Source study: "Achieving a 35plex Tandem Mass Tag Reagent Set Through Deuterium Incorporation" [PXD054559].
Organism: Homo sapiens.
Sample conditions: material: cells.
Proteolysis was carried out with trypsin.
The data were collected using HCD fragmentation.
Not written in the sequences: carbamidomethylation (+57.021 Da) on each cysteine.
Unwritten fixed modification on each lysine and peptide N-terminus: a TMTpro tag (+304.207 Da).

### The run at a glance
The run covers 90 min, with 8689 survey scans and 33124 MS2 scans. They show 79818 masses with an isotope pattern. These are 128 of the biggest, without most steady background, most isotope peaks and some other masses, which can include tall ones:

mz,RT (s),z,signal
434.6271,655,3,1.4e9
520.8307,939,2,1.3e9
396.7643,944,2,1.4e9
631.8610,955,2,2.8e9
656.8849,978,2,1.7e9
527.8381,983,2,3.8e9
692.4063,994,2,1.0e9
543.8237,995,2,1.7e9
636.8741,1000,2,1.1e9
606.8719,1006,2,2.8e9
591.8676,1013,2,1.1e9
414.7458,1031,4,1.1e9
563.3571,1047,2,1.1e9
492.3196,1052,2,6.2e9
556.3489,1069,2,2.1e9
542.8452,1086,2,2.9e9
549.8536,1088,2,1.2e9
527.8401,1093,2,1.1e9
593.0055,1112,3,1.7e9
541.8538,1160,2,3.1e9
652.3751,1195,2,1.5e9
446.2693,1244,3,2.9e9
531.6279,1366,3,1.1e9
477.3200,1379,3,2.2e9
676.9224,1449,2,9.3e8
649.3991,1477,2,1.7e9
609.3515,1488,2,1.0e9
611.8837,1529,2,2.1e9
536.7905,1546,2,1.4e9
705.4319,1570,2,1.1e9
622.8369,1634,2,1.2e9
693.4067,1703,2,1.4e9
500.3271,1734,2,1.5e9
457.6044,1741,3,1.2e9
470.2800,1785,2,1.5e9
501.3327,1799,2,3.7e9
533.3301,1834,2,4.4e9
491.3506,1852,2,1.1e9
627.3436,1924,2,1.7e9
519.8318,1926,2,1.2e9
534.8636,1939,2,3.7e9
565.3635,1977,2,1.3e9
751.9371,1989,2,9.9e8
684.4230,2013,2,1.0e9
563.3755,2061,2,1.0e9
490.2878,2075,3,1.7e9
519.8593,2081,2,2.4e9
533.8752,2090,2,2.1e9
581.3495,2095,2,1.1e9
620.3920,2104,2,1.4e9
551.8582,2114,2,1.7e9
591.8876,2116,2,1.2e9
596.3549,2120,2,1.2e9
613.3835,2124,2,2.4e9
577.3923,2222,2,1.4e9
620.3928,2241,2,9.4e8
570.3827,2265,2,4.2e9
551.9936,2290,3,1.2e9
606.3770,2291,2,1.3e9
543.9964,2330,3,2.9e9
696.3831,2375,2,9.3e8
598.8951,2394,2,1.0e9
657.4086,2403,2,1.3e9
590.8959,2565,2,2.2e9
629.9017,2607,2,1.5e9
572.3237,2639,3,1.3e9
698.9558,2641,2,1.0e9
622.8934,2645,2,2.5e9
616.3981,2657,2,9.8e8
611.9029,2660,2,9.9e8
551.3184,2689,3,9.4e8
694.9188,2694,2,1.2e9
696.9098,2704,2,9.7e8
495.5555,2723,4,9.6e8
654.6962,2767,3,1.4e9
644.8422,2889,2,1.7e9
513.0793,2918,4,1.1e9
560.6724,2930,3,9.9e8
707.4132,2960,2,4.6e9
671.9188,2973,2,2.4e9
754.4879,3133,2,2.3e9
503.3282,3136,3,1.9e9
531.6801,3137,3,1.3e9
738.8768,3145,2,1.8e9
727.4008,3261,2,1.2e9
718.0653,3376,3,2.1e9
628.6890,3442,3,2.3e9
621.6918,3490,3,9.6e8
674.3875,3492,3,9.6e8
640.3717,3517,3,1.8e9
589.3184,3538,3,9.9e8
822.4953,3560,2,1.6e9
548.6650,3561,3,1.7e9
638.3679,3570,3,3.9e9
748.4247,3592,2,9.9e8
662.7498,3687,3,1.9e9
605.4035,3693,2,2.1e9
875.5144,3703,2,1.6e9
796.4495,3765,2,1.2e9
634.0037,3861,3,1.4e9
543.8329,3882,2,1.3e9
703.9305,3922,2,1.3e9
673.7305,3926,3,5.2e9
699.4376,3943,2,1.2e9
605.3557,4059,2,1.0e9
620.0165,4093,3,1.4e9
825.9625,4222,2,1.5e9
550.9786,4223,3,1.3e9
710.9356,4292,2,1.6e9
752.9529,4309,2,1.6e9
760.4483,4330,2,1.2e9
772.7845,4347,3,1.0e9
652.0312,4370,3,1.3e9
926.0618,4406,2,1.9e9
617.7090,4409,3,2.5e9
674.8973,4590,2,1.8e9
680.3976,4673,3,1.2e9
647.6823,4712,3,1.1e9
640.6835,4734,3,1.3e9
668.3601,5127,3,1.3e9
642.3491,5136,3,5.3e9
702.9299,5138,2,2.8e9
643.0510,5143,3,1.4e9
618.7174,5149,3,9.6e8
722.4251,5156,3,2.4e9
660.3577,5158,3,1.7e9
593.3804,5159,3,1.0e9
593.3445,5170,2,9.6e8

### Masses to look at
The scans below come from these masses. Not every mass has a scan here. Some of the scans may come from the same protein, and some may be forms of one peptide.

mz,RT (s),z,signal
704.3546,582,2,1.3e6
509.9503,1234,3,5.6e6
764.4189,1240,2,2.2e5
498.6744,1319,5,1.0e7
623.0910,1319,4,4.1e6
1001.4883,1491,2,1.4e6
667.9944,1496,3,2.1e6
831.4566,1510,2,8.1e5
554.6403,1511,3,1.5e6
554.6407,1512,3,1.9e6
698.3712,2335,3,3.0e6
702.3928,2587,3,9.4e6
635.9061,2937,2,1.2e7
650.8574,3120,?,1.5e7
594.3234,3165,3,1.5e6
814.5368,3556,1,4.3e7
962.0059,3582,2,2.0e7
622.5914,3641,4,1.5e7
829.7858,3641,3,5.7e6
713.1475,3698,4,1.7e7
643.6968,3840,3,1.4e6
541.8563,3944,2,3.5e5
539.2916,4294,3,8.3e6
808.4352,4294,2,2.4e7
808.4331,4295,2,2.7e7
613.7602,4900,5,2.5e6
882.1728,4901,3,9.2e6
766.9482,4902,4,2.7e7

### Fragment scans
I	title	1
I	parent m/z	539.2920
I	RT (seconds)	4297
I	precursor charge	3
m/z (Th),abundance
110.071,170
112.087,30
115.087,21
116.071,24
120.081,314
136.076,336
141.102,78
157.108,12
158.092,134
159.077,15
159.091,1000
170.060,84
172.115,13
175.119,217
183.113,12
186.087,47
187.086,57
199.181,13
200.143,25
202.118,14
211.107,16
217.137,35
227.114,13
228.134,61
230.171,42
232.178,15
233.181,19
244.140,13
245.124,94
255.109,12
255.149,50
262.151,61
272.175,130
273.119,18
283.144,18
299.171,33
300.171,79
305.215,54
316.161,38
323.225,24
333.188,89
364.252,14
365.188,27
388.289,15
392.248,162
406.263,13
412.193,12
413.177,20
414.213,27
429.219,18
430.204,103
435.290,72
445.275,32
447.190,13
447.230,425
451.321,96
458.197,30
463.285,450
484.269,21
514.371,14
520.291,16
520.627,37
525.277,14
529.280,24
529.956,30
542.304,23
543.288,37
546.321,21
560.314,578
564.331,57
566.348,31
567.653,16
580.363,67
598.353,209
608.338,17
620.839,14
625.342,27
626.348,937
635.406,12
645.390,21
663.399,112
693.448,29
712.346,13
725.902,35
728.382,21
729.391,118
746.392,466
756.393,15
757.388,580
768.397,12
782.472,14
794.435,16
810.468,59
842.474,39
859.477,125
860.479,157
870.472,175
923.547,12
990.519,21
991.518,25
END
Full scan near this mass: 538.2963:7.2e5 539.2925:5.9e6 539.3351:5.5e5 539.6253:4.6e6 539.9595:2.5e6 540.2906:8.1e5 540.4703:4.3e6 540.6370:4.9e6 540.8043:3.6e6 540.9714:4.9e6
Labelled peaks: 175.119 -> y1 +R, 262.151 -> y2 +S, 333.188 -> y3 +A, 447.230 -> y4 +N, 560.314 -> y5 +L, 746.392 -> y6 +W, 859.477 -> y7 +L, 990.519 -> y8 +M, 392.248 -> b1 +S, 463.285 -> b2 +A, 626.348 -> b3 +Y, 757.388 -> b4 +M, 870.472 -> b5 +L, 157.108 -> y1-H2O, 158.092 -> y1-NH3, 244.140 -> y2-H2O, 245.124 -> y2-NH3, 316.161 -> y3-NH3, 429.219 -> y4-H2O, 430.204 -> y4-NH3, 542.304 -> y5-H2O, 543.288 -> y5-NH3, 728.382 -> y6-H2O, 365.188 -> y6-NH3^2, 445.275 -> b2-H2O, 608.338 -> b3-H2O, 364.252 -> a1, 435.290 -> a2, 598.353 -> a3, 729.391 -> a4, 842.474 -> a5, 159.077 -> internal-AS, 186.087 -> internal-NA, 228.134 -> internal-LN, 255.109 -> internal-NAS-H2O, 272.175 -> internal-LW-CO, 273.119 -> internal-NAS, 299.171 -> internal-LNA, 300.171 -> internal-LW, 414.213 -> internal-WLN, 112.087 -> imm(R-NH3), 136.076 -> imm(Y), 159.091 -> imm(W), 305.215 -> intact tag, 991.518 -> y8 isotope
Suggested sequence: SAYMLWLNASR
ID confidence: 0.99

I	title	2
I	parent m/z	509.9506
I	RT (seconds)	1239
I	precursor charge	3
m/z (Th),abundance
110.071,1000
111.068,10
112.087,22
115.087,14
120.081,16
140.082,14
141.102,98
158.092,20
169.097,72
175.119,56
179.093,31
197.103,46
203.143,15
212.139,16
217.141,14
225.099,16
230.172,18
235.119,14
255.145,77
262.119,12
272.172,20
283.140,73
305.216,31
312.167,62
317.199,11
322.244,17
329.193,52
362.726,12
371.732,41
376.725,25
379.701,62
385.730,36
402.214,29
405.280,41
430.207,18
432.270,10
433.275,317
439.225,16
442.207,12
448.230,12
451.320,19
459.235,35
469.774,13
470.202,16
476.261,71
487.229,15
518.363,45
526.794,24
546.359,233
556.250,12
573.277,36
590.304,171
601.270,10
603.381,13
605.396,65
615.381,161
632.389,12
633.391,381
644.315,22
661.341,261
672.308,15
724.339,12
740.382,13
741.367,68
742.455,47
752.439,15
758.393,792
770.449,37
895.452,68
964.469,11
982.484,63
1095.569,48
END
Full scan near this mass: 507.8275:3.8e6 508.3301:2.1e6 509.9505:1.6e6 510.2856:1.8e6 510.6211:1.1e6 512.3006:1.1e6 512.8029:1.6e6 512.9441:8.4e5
Labelled peaks: 175.119 -> y1 +R, 272.172 -> y2 +P, 329.193 -> y3 +G, 476.261 -> y4 +F, 590.304 -> y5 +N, 661.341 -> y6 +A, 758.393 -> y7 +P, 379.701 -> y7^2, 895.452 -> y8 +H, 448.230 -> y8^2, 982.484 -> y9 +S, 1095.569 -> y10 +L, 433.275 -> b1 +Q, 546.359 -> b2 +L, 633.391 -> b3 +S, 770.449 -> b4 +H, 385.730 -> b4^2, 469.774 -> b6^2 +PA, 526.794 -> b7^2 +N, 158.092 -> y1-NH3, 255.145 -> y2-NH3, 312.167 -> y3-NH3, 459.235 -> y4-NH3, 573.277 -> y5-NH3, 644.315 -> y6-NH3, 741.367 -> y7-NH3, 964.469 -> y9-H2O, 615.381 -> b3-H2O, 752.439 -> b4-H2O, 376.725 -> b4-H2O^2, 405.280 -> a1, 518.363 -> a2, 605.396 -> a3, 742.455 -> a4, 141.102 -> internal-PA-CO, 169.097 -> internal-PA, 197.103 -> internal-SH-CO, 225.099 -> internal-SH, 235.119 -> internal-HP, 262.119 -> internal-NF, 283.140 -> internal-PAN, 430.207 -> internal-PANF, 487.229 -> internal-PANFG, 110.071 -> imm(H), 112.087 -> imm(R-NH3), 120.081 -> imm(F), 305.216 -> intact tag
Suggested sequence: QLSHPANFGPR
ID confidence: 0.99

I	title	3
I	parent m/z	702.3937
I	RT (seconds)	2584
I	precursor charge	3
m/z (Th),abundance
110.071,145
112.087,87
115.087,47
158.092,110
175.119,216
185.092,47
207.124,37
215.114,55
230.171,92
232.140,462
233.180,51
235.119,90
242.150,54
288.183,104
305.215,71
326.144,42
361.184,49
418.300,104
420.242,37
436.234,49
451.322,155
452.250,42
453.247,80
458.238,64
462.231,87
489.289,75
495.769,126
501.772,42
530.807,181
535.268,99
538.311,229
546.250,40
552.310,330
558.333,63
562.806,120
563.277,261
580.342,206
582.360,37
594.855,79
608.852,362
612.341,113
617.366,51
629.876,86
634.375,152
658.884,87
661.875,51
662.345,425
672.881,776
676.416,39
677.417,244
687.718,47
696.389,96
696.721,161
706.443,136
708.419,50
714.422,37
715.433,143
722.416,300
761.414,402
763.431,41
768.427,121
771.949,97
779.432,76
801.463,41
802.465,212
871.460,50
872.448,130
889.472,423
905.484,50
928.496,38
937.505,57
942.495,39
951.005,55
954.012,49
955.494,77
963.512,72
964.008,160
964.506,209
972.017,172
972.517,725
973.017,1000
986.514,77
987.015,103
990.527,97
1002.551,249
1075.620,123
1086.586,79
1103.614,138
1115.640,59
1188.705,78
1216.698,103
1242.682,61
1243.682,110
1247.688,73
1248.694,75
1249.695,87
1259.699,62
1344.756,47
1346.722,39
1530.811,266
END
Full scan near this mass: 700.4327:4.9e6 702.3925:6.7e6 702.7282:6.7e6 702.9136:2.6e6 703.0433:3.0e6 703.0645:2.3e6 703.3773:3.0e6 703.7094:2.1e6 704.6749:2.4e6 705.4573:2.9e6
Labelled peaks: 175.119 -> y1 +R, 232.140 -> y2 +G, 361.184 -> y3 +E, 462.231 -> y4 +T, 563.277 -> y5 +T, 662.345 -> y6 +V, 761.414 -> y7 +V, 889.472 -> y8 +Q, 1002.551 -> y9 +I, 1115.640 -> y10 +L, 1259.699 -> y12 +GS, 1346.722 -> y13 +S, 1530.811 -> y15 +PS, 288.183 -> b2^2 +NR, 452.250 -> b6^2, 990.527 -> b7 +S, 495.769 -> b7^2, 1103.614 -> b8 +L, 552.310 -> b8^2, 1216.698 -> b9 +I, 608.852 -> b9^2, 1344.756 -> b10 +Q, 672.881 -> b10^2, 722.416 -> b11^2 +V, 771.949 -> b12^2 +V, 158.092 -> y1-NH3, 215.114 -> y2-NH3, 546.250 -> y5-NH3, 871.460 -> y8-H2O, 872.448 -> y8-NH3, 436.234 -> y8-H2O^2, 972.517 -> b7-H2O, 1086.586 -> b8-NH3, 763.431 -> b12-NH3^2, 1075.620 -> a8, 1188.705 -> a9, 696.389 -> precursor-H2O^3, 696.721 -> precursor-NH3^3, 185.092 -> internal-PS, 242.150 -> internal-IQ, 112.087 -> imm(R-NH3), 305.215 -> intact tag
Suggested sequence: NRPSSGSLIQVVTTEGR
ID confidence: 0.99

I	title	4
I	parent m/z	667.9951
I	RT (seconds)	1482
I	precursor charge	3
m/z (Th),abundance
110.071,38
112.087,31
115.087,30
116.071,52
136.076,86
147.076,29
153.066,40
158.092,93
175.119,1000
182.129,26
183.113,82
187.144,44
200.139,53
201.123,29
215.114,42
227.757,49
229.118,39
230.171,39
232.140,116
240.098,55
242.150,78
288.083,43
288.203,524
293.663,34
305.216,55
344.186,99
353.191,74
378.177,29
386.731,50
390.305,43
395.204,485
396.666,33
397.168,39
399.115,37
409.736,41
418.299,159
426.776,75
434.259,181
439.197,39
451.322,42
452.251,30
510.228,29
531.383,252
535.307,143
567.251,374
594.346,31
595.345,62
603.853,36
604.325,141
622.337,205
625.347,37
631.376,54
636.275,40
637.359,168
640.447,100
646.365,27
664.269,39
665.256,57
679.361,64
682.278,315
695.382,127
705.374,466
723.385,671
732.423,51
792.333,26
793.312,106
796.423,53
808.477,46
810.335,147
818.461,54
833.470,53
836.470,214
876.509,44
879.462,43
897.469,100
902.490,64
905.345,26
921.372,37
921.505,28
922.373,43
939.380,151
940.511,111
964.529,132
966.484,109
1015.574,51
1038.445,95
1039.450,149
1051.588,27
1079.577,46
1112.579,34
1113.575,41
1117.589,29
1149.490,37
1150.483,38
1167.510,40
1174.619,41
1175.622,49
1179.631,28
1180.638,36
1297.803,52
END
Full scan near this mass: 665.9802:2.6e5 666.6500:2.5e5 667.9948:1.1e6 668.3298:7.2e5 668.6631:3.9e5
Labelled peaks: 175.119 -> y1 +R, 232.140 -> y2 +G, 395.204 -> y3 +Y, 510.228 -> y4 +D, 567.251 -> y5 +G, 682.278 -> y6 +N(+0.98), 810.335 -> y7 +Q, 939.380 -> y8 +E, 1038.445 -> y9 +V, 434.259 -> b1 +E, 535.307 -> b2 +T, 622.337 -> b3 +S, 723.385 -> b4 +T, 836.470 -> b5 +L, 964.529 -> b6 +Q, 158.092 -> y1-NH3, 215.114 -> y2-NH3, 378.177 -> y3-NH3, 664.269 -> y6-H2O, 665.256 -> y6-NH3, 792.333 -> y7-H2O, 793.312 -> y7-NH3, 396.666 -> y7-H2O^2, 921.372 -> y8-H2O, 1149.490 -> y10-NH3, 604.325 -> b3-H2O, 705.374 -> b4-H2O, 818.461 -> b5-H2O, 1174.619 -> b8-H2O, 1175.622 -> b8-NH3, 594.346 -> a3, 808.477 -> a5, 201.123 -> internal-VE-CO, 229.118 -> internal-VE, 242.150 -> internal-LQ, 288.083 -> internal-N(+0.98)GD, 112.087 -> imm(R-NH3), 136.076 -> imm(Y), 305.216 -> intact tag, 922.373 -> y8-H2O isotope
Suggested sequence: ETSTLQVEQN(+0.98)GDYGR
ID confidence: 0.99

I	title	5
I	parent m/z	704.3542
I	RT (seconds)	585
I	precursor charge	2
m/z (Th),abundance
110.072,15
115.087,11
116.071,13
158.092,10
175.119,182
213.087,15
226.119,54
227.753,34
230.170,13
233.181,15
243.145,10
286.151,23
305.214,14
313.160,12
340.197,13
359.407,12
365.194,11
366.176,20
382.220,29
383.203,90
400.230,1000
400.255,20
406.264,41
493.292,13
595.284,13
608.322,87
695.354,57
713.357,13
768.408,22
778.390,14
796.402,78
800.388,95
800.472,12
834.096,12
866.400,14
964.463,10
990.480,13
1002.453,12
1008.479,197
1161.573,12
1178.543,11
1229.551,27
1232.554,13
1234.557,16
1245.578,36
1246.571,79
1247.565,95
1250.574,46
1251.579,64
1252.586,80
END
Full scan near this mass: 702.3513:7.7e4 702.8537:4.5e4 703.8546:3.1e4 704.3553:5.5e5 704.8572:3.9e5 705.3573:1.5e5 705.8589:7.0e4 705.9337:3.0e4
Labelled peaks: 175.119 -> y1 +R, 400.230 -> y3 +PQ, 713.357 -> y6 +TPD, 800.388 -> y7 +S, 1002.453 -> y9 +SD, 406.264 -> b1 +T, 493.292 -> b2 +S, 608.322 -> b3 +D, 695.354 -> b4 +S, 796.402 -> b5 +T, 1008.479 -> b7 +PD, 158.092 -> y1-NH3, 286.151 -> y2-NH3, 382.220 -> y3-H2O, 383.203 -> y3-NH3, 595.284 -> y5-NH3, 778.390 -> b5-H2O, 990.480 -> b7-H2O, 768.408 -> a5, 213.087 -> internal-PD, 226.119 -> internal-PQ, 305.214 -> intact tag
Suggested sequence: TSDSTPDPQR
ID confidence: 0.99

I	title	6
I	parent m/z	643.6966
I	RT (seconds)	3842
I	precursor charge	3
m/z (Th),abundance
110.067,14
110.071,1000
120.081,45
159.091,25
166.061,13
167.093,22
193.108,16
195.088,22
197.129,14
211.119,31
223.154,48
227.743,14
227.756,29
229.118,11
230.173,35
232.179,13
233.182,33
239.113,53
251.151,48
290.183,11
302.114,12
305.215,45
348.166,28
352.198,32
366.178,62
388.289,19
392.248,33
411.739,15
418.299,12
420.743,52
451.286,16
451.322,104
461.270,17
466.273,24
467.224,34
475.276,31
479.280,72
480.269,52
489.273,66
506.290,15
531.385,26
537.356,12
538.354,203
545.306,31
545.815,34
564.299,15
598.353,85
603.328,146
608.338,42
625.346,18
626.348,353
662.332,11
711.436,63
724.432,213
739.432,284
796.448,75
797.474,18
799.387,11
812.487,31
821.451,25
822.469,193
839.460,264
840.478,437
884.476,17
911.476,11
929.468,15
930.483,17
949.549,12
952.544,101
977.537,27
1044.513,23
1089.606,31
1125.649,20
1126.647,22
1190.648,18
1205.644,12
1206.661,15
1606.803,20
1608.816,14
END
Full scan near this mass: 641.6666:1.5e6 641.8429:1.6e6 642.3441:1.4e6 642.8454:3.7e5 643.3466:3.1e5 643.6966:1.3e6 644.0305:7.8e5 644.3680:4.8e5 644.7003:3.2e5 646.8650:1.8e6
Labelled peaks: 451.322 -> y1 +K, 538.354 -> y2 +S, 724.432 -> y3 +W, 839.460 -> y4 +D, 952.544 -> y5 +L, 1089.606 -> y6 +H, 545.306 -> y6^2, 1190.648 -> y7 +T, 392.248 -> b1 +S, 479.280 -> b2 +S, 626.348 -> b3 +F, 739.432 -> b4 +I, 840.478 -> b5 +T, 977.537 -> b6 +H, 489.273 -> b6^2, 545.815 -> b7^2 +L, 1205.644 -> b8 +D, 603.328 -> b8^2, 821.451 -> y4-H2O, 461.270 -> b2-H2O, 608.338 -> b3-H2O, 822.469 -> b5-H2O, 480.269 -> b6-H2O^2, 451.286 -> a2, 598.353 -> a3, 711.436 -> a4, 812.487 -> a5, 949.549 -> a6, 211.119 -> internal-TH-CO, 223.154 -> internal-HL-CO, 229.118 -> internal-LD, 239.113 -> internal-TH, 251.151 -> internal-HL, 302.114 -> internal-DW, 352.198 -> internal-ITH, 366.178 -> internal-HLD, 467.224 -> internal-THLD, 110.071 -> imm(H), 120.081 -> imm(F), 159.091 -> imm(W), 305.215 -> intact tag
Suggested sequence: SSFITHLDWSK
ID confidence: 0.99

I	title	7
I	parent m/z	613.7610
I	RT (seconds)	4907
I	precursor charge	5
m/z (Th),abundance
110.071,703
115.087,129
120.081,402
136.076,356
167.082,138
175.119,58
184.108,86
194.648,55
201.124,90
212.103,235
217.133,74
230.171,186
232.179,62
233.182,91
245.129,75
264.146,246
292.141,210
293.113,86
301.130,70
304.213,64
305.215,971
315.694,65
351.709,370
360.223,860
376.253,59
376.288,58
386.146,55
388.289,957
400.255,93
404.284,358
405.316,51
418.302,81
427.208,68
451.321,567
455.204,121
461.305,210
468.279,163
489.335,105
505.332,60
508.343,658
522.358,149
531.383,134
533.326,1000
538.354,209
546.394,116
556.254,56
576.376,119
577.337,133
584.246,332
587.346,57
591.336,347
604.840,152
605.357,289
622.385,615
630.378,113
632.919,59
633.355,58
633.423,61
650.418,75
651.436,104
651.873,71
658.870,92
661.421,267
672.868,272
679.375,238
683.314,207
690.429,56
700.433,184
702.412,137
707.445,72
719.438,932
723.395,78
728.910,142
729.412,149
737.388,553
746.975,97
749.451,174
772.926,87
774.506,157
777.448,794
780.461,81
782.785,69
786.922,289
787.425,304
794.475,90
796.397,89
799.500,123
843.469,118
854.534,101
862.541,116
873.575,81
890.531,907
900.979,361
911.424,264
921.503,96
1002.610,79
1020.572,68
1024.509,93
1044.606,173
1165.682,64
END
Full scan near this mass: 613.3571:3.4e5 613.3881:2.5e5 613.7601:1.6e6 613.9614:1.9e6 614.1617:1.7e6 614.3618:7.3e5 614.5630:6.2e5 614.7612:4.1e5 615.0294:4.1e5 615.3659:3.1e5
Labelled peaks: 451.321 -> y1 +K, 508.343 -> y2 +G, 622.385 -> y3 +N, 719.438 -> y4 +P, 360.223 -> y4^2, 576.376 -> y5^2 +K, 632.919 -> y6^2 +L, 690.429 -> y7^2 +D, 746.975 -> y8^2 +L, 404.284 -> b1 +V, 533.326 -> b2 +E, 630.378 -> b3 +P, 777.448 -> b4 +F, 890.531 -> b5 +L, 1044.606 -> b7 +PG, 591.336 -> b8^2 +H, 672.868 -> b9^2 +Y, 737.388 -> b10^2 +E, 786.922 -> b11^2 +V, 843.469 -> b12^2 +L, 900.979 -> b13^2 +D, 782.785 -> b15^3 +LK, 605.357 -> y3-NH3, 702.412 -> y4-NH3, 351.709 -> y4-NH3^2, 376.288 -> a1, 505.332 -> a2, 749.451 -> a4, 862.541 -> a5, 184.108 -> internal-PN-CO, 212.103 -> internal-PN, 217.133 -> internal-PF-CO, 245.129 -> internal-PF, 292.141 -> internal-PGH, 293.113 -> internal-YE, 301.130 -> internal-HY, 455.204 -> internal-PGHY, 546.394 -> internal-LK, 584.246 -> internal-PGHYE, 661.421 -> internal-DLK, 683.314 -> internal-PGHYEV, 774.506 -> internal-LDLK, 110.071 -> imm(H), 120.081 -> imm(F), 136.076 -> imm(Y), 305.215 -> intact tag, 633.423 -> y6^2 isotope, 787.425 -> b11^2 isotope
Suggested sequence: VEPFLPGHYEVLDLKPNGK
ID confidence: 0.99

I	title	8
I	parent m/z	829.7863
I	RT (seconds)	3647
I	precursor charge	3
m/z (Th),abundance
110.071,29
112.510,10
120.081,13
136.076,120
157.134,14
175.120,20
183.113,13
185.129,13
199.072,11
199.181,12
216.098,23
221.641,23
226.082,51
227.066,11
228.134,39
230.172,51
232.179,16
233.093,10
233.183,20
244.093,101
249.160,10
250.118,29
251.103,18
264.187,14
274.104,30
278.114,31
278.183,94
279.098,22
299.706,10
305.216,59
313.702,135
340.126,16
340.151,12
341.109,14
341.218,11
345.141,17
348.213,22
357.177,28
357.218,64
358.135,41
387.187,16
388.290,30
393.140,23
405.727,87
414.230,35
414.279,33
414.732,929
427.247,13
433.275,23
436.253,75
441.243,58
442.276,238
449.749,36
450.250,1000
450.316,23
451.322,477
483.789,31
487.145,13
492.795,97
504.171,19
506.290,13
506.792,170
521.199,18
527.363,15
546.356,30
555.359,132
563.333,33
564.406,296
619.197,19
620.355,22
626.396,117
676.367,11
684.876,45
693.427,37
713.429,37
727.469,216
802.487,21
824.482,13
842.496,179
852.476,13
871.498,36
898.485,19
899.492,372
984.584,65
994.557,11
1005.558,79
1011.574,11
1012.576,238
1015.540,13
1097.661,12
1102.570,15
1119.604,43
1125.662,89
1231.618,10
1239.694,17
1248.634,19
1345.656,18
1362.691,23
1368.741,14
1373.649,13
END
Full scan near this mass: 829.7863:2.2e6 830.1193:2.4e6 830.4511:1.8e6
Labelled peaks: 451.322 -> y1 +K, 564.406 -> y2 +L, 727.469 -> y3 +Y, 842.496 -> y4 +D, 1005.558 -> y5 +Y, 1119.604 -> y6 +N, 1362.691 -> y8 +NE, 442.276 -> b1 +H, 221.641 -> b1^2, 555.359 -> b2 +L, 278.183 -> b2^2, 626.396 -> b3 +A, 313.702 -> b3^2, 713.429 -> b4 +S, 357.218 -> b4^2, 414.732 -> b5^2 +D, 899.492 -> b6 +A, 450.250 -> b6^2, 1012.576 -> b7 +I, 506.792 -> b7^2, 1125.662 -> b8 +I, 563.333 -> b8^2, 1239.694 -> b9 +N, 620.355 -> b9^2, 1368.741 -> b10 +E, 684.876 -> b10^2, 824.482 -> y4-H2O, 1102.570 -> y6-NH3, 1231.618 -> y7-NH3, 1345.656 -> y8-NH3, 348.213 -> b4-H2O^2, 405.727 -> b5-H2O^2, 441.243 -> b6-H2O^2, 676.367 -> b10-NH3^2, 414.279 -> a1, 527.363 -> a2, 871.498 -> a6, 984.584 -> a7, 1097.661 -> a8, 157.134 -> internal-LA-CO, 185.129 -> internal-LA, 216.098 -> internal-NE-CO, 226.082 -> internal-NE-H2O, 228.134 -> internal-IN, 244.093 -> internal-NE, 250.118 -> internal-NY-CO, 251.103 -> internal-YD-CO, 274.104 -> internal-ASD, 278.114 -> internal-NY, 279.098 -> internal-YD, 340.126 -> internal-NEN-H2O, 341.218 -> internal-IIN, 345.141 -> internal-ASDA, 357.177 -> internal-INE, 358.135 -> internal-NEN, 387.187 -> internal-LASD, 393.140 -> internal-NYD, 521.199 -> internal-NENY, 110.071 -> imm(H), 136.076 -> imm(Y), 305.216 -> intact tag
Suggested sequence: HLASDAIINENYDYLK
ID confidence: 0.99

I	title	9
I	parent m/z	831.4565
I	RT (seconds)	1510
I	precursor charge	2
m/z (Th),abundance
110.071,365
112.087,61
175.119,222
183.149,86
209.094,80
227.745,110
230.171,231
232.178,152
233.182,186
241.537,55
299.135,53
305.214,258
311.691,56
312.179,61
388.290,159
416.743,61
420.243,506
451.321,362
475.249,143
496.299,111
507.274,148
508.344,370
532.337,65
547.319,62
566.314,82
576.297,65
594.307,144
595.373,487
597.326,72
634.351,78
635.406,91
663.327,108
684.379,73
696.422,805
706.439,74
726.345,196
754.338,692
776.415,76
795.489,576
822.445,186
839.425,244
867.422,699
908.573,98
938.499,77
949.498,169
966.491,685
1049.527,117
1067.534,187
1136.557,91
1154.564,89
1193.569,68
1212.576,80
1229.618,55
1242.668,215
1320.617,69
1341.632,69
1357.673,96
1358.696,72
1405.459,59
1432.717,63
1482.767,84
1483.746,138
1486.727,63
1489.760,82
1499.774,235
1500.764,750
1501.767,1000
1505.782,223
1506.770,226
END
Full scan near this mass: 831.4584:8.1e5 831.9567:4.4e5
Labelled peaks: 451.321 -> y1 +K, 508.344 -> y2 +G, 595.373 -> y3 +S, 696.422 -> y4 +T, 795.489 -> y5 +V, 908.573 -> y6 +I, 1242.668 -> y9 +SSC, 420.243 -> b1 +D, 507.274 -> b2 +S, 594.307 -> b3 +S, 754.338 -> b4 +C, 867.422 -> b5 +I, 966.491 -> b6 +V, 1067.534 -> b7 +T, 1154.564 -> b8 +S, 576.297 -> b3-H2O, 1049.527 -> b7-H2O, 1136.557 -> b8-H2O, 1193.569 -> b9-H2O, 566.314 -> a3, 726.345 -> a4, 839.425 -> a5, 938.499 -> a6, 822.445 -> precursor-H2O^2, 305.214 -> intact tag
Suggested sequence: DSSCIVTSGK
ID confidence: 0.99

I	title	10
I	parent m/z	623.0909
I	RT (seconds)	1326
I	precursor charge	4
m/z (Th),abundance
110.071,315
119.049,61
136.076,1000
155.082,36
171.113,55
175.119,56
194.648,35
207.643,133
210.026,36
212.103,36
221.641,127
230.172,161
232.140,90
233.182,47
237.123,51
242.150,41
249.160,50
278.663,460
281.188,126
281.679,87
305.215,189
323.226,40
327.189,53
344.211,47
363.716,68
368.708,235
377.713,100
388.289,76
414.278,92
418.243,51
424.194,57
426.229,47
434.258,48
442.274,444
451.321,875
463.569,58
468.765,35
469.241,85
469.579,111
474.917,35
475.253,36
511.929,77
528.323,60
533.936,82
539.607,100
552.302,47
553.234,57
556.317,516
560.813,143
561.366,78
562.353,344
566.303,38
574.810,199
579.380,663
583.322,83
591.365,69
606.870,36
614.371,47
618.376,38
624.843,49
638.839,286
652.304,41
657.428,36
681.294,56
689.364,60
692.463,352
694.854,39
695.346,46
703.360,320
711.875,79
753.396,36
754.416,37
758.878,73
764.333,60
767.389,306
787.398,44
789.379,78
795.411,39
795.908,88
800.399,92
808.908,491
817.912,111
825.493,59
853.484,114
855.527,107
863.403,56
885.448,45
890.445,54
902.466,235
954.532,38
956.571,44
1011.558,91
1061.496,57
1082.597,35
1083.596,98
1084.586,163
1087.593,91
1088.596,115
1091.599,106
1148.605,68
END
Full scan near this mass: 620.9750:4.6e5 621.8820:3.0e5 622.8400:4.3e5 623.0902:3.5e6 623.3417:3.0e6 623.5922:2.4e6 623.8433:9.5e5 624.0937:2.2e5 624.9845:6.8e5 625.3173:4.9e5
Labelled peaks: 451.321 -> y1 +K, 579.380 -> y2 +Q, 692.463 -> y3 +L, 855.527 -> y4 +Y, 956.571 -> y5 +T, 442.274 -> b1 +H, 221.641 -> b1^2, 556.317 -> b2 +N, 278.663 -> b2^2, 327.189 -> b3^2 +P, 754.416 -> b4 +T, 377.713 -> b4^2, 853.484 -> b5 +V, 954.532 -> b6 +T, 1011.558 -> b7 +G, 1148.605 -> b8 +H, 574.810 -> b8^2, 638.839 -> b9^2 +Q, 426.229 -> b9^3, 703.360 -> b10^2 +E, 469.241 -> b10^3, 767.389 -> b11^2 +Q, 511.929 -> b11^3, 817.912 -> b12^2 +T, 561.366 -> y2-H2O, 562.353 -> y2-NH3, 281.679 -> y2-NH3^2, 368.708 -> b4-H2O^2, 418.243 -> b5-H2O^2, 468.765 -> b6-H2O^2, 566.303 -> b8-NH3^2, 694.854 -> b10-NH3^2, 758.878 -> b11-NH3^2, 808.908 -> b12-H2O^2, 890.445 -> b13-H2O^2, 414.278 -> a1, 528.323 -> a2, 825.493 -> a5, 212.103 -> internal-NP, 242.150 -> internal-LQ, 424.194 -> internal-TGHQ, 110.071 -> imm(H), 136.076 -> imm(Y), 305.215 -> intact tag, 469.579 -> b10^3 isotope
Suggested sequence: HNPTVTGHQEQTYLQK
ID confidence: 0.99

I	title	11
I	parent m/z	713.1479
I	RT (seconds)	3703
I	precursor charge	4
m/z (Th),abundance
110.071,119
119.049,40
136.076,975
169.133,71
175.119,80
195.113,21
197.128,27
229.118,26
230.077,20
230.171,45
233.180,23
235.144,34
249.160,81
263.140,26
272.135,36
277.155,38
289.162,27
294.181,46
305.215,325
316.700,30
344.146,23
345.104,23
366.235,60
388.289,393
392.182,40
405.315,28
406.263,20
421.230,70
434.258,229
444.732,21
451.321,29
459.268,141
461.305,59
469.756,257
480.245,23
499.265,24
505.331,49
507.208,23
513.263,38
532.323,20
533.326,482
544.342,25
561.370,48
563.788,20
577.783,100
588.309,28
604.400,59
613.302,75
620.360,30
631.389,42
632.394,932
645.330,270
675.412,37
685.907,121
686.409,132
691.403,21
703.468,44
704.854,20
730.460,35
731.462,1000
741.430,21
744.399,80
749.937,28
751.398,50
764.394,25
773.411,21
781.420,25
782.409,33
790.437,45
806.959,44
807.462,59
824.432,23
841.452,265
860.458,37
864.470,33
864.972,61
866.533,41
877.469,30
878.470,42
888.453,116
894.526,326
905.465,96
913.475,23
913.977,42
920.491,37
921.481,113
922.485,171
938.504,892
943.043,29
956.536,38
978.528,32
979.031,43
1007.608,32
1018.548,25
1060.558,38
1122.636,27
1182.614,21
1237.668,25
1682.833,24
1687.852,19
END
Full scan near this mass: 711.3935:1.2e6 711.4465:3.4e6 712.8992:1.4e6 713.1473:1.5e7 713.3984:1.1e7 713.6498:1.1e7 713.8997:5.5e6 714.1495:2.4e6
Labelled peaks: 175.119 -> y1 +R, 289.162 -> y2 +N, 459.268 -> y4 +GL, 588.309 -> y5 +E, 645.330 -> y6 +G, 744.399 -> y7 +V, 841.452 -> y8 +P, 421.230 -> y8^2, 938.504 -> y9 +P, 469.756 -> y9^2, 685.907 -> y10^2 +K, 749.937 -> y11^2 +Q, 806.959 -> y12^2 +N, 864.470 -> y13^2 +D, 978.528 -> y15^2 +LD, 434.258 -> b1 +E, 533.326 -> b2 +V, 632.394 -> b3 +V, 731.462 -> b4 +V, 894.526 -> b5 +Y, 1007.608 -> b6 +L, 1122.636 -> b7 +D, 1237.668 -> b8 +D, 956.536 -> b11^2 +NQK, 272.135 -> y2-NH3, 824.432 -> y8-NH3, 920.491 -> y9-H2O, 921.481 -> y9-NH3, 741.430 -> y11-NH3^2, 913.475 -> y14-NH3^2, 406.263 -> a1, 505.331 -> a2, 604.400 -> a3, 703.468 -> a4, 866.533 -> a5, 169.133 -> internal-PV-CO, 195.113 -> internal-PP, 197.128 -> internal-PV, 229.118 -> internal-LD, 230.077 -> internal-DN, 235.144 -> internal-VY-CO, 249.160 -> internal-YL-CO, 263.140 -> internal-VY, 277.155 -> internal-YL, 294.181 -> internal-PPV, 344.146 -> internal-LDD, 345.104 -> internal-DDN, 392.182 -> internal-YLD, 480.245 -> internal-PPVGE, 507.208 -> internal-YLDD, 561.370 -> internal-QK, 675.412 -> internal-NQK, 790.437 -> internal-DNQK, 136.076 -> imm(Y), 305.215 -> intact tag, 686.409 -> y10^2 isotope, 807.462 -> y12^2 isotope, 864.972 -> y13^2 isotope, 913.977 -> y14-NH3^2 isotope, 979.031 -> y15^2 isotope
Suggested sequence: EVVVYLDDNQKPPVGEGLNR
ID confidence: 0.99

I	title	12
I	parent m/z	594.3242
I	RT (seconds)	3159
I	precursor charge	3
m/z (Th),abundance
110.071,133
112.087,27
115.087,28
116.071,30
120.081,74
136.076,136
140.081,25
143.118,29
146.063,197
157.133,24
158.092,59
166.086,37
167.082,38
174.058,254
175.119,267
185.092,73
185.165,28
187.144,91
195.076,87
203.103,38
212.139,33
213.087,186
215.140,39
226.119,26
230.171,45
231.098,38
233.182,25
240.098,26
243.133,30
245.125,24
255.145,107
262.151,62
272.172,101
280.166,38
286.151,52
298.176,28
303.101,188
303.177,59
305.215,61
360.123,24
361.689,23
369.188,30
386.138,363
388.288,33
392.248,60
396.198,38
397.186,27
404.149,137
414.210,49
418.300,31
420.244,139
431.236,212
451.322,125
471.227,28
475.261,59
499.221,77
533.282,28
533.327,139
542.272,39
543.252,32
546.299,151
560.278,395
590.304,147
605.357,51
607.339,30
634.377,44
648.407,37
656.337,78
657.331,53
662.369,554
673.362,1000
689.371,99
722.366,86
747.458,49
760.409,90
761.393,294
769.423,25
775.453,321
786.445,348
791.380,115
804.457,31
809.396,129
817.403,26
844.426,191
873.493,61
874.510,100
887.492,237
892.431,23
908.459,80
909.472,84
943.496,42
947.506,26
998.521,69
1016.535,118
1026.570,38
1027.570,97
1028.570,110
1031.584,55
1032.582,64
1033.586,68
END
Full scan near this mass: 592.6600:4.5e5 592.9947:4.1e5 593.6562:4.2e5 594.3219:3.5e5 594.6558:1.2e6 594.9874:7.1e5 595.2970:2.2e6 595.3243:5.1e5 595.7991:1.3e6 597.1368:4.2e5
Labelled peaks: 175.119 -> y1 +R, 272.172 -> y2 +P, 533.282 -> y4 +FN, 590.304 -> y5 +G, 689.371 -> y6 +V, 760.409 -> y7 +A, 873.493 -> y8 +L, 392.248 -> b1 +S, 607.339 -> b3 +TN, 722.366 -> b4 +D, 809.396 -> b5 +S, 908.459 -> b6 +V, 158.092 -> y1-NH3, 255.145 -> y2-NH3, 369.188 -> y3-NH3, 791.380 -> b5-H2O, 112.087 -> imm(R-NH3), 120.081 -> imm(F), 305.215 -> intact tag
Suggested sequence: STNDSVLAVGFNPR
ID confidence: 0.99

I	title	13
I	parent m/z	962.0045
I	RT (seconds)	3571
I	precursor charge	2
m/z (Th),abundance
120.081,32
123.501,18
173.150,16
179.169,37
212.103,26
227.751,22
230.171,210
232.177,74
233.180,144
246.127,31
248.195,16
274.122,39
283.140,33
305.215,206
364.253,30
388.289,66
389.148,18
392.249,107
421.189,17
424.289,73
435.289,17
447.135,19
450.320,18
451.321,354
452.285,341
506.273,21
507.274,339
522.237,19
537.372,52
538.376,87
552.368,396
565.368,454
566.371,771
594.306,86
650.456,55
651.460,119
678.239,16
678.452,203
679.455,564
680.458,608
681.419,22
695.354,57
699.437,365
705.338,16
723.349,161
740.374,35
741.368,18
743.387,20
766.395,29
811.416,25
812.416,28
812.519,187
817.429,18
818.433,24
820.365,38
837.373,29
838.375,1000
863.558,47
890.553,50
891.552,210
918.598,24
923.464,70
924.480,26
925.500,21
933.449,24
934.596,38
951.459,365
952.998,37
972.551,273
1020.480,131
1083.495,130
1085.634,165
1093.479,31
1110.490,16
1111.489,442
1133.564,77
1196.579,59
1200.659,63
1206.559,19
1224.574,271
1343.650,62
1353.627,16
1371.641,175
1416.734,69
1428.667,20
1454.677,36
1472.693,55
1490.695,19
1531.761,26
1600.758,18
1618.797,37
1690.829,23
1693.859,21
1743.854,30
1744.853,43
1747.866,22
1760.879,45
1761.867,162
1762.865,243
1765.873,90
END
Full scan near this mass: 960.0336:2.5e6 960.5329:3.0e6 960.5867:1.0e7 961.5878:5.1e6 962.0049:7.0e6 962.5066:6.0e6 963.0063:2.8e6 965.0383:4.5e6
Labelled peaks: 451.321 -> y1 +K, 552.368 -> y2 +T, 699.437 -> y3 +F, 812.519 -> y4 +L, 972.551 -> y5 +C, 1085.634 -> y6 +I, 1200.659 -> y7 +D, 1416.734 -> y9 +SE, 1531.761 -> y10 +D, 392.249 -> b1 +S, 507.274 -> b2 +D, 594.306 -> b3 +S, 723.349 -> b4 +E, 838.375 -> b5 +D, 951.459 -> b6 +I, 1111.489 -> b7 +C, 1224.574 -> b8 +L, 1371.641 -> b9 +F, 1472.693 -> b10 +T, 681.419 -> y3-H2O, 705.338 -> b4-H2O, 820.365 -> b5-H2O, 933.449 -> b6-H2O, 1093.479 -> b7-H2O, 1206.559 -> b8-H2O, 1353.627 -> b9-H2O, 1454.677 -> b10-H2O, 364.253 -> a1, 695.354 -> a4, 923.464 -> a6, 1083.495 -> a7, 1196.579 -> a8, 1343.650 -> a9, 952.998 -> precursor-H2O^2, 246.127 -> internal-IC-CO, 274.122 -> internal-IC, 389.148 -> internal-DIC, 421.189 -> internal-CLF, 447.135 -> internal-DSED, 522.237 -> internal-CLFT, 120.081 -> imm(F), 305.215 -> intact tag
Suggested sequence: SDSEDICLFTK
ID confidence: 0.99

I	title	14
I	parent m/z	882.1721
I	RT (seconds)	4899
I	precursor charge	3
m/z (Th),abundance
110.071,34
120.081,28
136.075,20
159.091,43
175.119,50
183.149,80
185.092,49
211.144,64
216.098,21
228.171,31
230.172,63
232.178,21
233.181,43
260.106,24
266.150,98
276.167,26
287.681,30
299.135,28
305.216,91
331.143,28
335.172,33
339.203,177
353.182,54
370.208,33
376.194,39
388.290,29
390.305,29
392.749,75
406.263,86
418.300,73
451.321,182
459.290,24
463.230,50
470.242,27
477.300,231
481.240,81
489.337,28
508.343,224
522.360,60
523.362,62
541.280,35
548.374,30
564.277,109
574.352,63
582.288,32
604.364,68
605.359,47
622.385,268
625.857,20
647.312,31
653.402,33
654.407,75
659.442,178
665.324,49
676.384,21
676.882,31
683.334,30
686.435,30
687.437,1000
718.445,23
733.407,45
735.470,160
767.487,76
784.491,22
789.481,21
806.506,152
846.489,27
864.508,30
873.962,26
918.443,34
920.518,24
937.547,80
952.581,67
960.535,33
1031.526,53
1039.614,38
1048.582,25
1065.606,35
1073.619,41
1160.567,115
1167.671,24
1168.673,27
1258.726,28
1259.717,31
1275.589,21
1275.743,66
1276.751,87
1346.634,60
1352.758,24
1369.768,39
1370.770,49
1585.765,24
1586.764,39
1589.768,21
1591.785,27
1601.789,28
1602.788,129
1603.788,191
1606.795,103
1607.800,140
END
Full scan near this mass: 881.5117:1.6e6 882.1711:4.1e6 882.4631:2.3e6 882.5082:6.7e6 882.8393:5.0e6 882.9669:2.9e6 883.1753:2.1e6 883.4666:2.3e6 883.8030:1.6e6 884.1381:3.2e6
Labelled peaks: 451.321 -> y1 +K, 508.343 -> y2 +G, 622.385 -> y3 +N, 735.470 -> y4 +L, 806.506 -> y5 +A, 937.547 -> y6 +M, 1065.606 -> y7 +Q, 1275.743 -> y9 +PL, 406.263 -> b1 +T, 477.300 -> b2 +A, 574.352 -> b3 +P, 687.437 -> b4 +L, 784.491 -> b5 +P, 952.581 -> b7 +PA, 1039.614 -> b8 +S, 1167.671 -> b9 +Q, 1369.768 -> b11 +TT, 605.359 -> y3-NH3, 718.445 -> y4-NH3, 789.481 -> y5-NH3, 920.518 -> y6-NH3, 1048.582 -> y7-NH3, 1258.726 -> y9-NH3, 459.290 -> b2-H2O, 659.442 -> a4, 183.149 -> internal-PL-CO, 211.144 -> internal-PL, 216.098 -> internal-SQ, 260.106 -> internal-QM, 266.150 -> internal-PPA, 331.143 -> internal-QMA, 339.203 -> internal-PLQ, 353.182 -> internal-PPAS, 470.242 -> internal-PLQM, 481.240 -> internal-PPASQ, 541.280 -> internal-PLQMA, 582.288 -> internal-PPASQT, 305.216 -> intact tag, 1168.673 -> b9 isotope, 1276.751 -> y9 isotope, 1370.770 -> b11 isotope
Suggested sequence: TAPLPPASQTTPLQMALNGK
ID confidence: 0.99

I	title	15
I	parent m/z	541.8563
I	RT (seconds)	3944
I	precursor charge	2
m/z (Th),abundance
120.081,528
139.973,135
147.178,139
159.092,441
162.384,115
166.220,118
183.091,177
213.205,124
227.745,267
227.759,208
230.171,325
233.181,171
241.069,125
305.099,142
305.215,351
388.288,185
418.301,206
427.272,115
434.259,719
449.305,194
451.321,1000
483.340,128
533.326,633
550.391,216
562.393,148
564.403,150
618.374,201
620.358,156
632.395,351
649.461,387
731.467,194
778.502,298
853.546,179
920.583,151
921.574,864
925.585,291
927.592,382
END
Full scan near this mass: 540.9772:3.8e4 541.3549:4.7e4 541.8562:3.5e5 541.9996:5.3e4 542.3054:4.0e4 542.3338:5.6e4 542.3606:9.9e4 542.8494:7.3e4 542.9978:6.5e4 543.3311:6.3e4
Labelled peaks: no assignments
Suggested sequence: no reliable match

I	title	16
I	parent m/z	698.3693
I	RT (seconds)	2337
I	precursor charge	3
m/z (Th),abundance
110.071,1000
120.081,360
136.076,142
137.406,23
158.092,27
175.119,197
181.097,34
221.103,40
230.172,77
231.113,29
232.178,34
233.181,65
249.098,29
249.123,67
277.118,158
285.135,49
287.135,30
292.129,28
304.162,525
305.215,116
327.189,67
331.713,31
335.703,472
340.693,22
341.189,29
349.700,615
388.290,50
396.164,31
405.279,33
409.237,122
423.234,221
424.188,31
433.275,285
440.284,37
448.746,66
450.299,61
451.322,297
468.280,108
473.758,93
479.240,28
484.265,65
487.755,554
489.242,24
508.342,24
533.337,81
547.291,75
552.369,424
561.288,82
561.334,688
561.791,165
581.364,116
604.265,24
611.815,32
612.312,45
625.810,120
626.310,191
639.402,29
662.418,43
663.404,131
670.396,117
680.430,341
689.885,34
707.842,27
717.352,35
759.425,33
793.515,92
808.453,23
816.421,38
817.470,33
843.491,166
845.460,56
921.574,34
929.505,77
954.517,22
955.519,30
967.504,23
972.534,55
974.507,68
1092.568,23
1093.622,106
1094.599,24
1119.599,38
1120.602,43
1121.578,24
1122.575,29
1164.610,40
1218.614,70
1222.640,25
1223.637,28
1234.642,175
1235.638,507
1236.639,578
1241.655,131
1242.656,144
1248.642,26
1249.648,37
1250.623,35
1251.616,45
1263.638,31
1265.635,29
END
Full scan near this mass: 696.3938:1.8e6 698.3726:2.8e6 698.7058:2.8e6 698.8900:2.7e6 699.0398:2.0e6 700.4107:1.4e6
Labelled peaks: 451.322 -> y1 +K, 552.369 -> y2 +T, 680.430 -> y3 +Q, 843.491 -> y4 +Y, 972.534 -> y5 +E, 1119.599 -> y6 +F, 1248.642 -> y7 +E, 433.275 -> b1 +Q, 561.334 -> b2 +Q, 349.700 -> b3^2 +H, 845.460 -> b4 +F, 423.234 -> b4^2, 974.507 -> b5 +E, 487.755 -> b5^2, 1121.578 -> b6 +F, 561.288 -> b6^2, 1250.623 -> b7 +E, 625.810 -> b7^2, 662.418 -> y3-H2O, 663.404 -> y3-NH3, 331.713 -> y3-H2O^2, 954.517 -> y5-H2O, 955.519 -> y5-NH3, 340.693 -> b3-H2O^2, 341.189 -> b3-NH3^2, 479.240 -> b5-NH3^2, 405.279 -> a1, 533.337 -> a2, 670.396 -> a3, 817.470 -> a4, 249.123 -> internal-FE-CO, 277.118 -> internal-FE, 285.135 -> internal-HF, 292.129 -> internal-YQ, 424.188 -> internal-FEF, 110.071 -> imm(H), 120.081 -> imm(F), 136.076 -> imm(Y), 305.215 -> intact tag, 1120.602 -> y6 isotope, 1122.575 -> b6 isotope, 1249.648 -> y7 isotope, 1251.616 -> b7 isotope
Suggested sequence: QQHFEFEYQTK
ID confidence: 0.99

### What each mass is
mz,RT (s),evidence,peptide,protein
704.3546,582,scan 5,TSDSTPDPQR,NUP98
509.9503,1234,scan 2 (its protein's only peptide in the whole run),QLSHPANFGPR,MRPS25 (rests on one peptide)
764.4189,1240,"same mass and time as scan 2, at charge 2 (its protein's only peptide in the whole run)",QLSHPANFGPR,MRPS25 (rests on one peptide)
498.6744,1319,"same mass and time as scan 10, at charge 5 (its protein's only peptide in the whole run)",HNPTVTGHQEQTYLQK,LARP4 (rests on one peptide)
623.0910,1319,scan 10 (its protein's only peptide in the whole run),HNPTVTGHQEQTYLQK,LARP4 (rests on one peptide)
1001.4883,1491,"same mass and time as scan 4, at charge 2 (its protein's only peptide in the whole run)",ETSTLQVEQN(+0.98)GDYGR,LARP4 (rests on one peptide)
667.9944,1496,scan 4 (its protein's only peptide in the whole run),ETSTLQVEQN(+0.98)GDYGR,LARP4 (rests on one peptide)
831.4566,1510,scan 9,DSSCIVTSGK,EML3
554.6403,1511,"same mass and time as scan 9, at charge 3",DSSCIVTSGK,EML3
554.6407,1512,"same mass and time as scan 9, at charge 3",DSSCIVTSGK,EML3
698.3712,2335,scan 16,QQHFEFEYQTK,ASNS
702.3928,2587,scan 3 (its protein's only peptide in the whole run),NRPSSGSLIQVVTTEGR,QDPR (rests on one peptide)
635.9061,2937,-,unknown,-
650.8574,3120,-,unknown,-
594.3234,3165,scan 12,STNDSVLAVGFNPR,EML3
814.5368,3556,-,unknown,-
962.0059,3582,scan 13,SDSEDICLFTK,RSL1D1
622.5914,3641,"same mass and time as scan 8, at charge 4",HLASDAIINENYDYLK,NUP98
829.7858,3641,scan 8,HLASDAIINENYDYLK,NUP98
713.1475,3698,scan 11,EVVVYLDDNQKPPVGEGLNR,NUP98
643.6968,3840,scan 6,SSFITHLDWSK,EML3
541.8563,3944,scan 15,unknown,-
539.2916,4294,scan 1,SAYMLWLNASR,SSRP1
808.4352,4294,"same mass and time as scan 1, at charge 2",SAYMLWLNASR,SSRP1
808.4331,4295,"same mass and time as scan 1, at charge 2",SAYMLWLNASR,SSRP1
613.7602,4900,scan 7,VEPFLPGHYEVLDLKPNGK,ASNS
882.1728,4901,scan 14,TAPLPPASQTTPLQMALNGK,NUP98
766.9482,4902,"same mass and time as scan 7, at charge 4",VEPFLPGHYEVLDLKPNGK,ASNS

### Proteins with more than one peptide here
- Scans 4 and 10: 2 peptides of La-related protein 4 (LARP4, Q71RC2). These scans cover residues 413-443 of its 724 residues.
- Scans 5, 8, 11 and 14: 4 peptides of Nuclear pore complex protein Nup98-Nup96 (NUP98, P52948). These scans cover residues 798-817, 906-925, 1653-1668 and 1768-1777 of its 1817 residues.
- Scans 6, 9 and 12: 3 peptides of Echinoderm microtubule-associated protein-like 3 (EML3, Q32P44). These scans cover residues 403-426 and 726-736 of its 896 residues.
- Scans 7 and 16: 2 peptides of Asparagine synthetase [glutamine-hydrolyzing] (ASNS, P08243). These scans cover residues 85-95 and 177-195 of its 561 residues.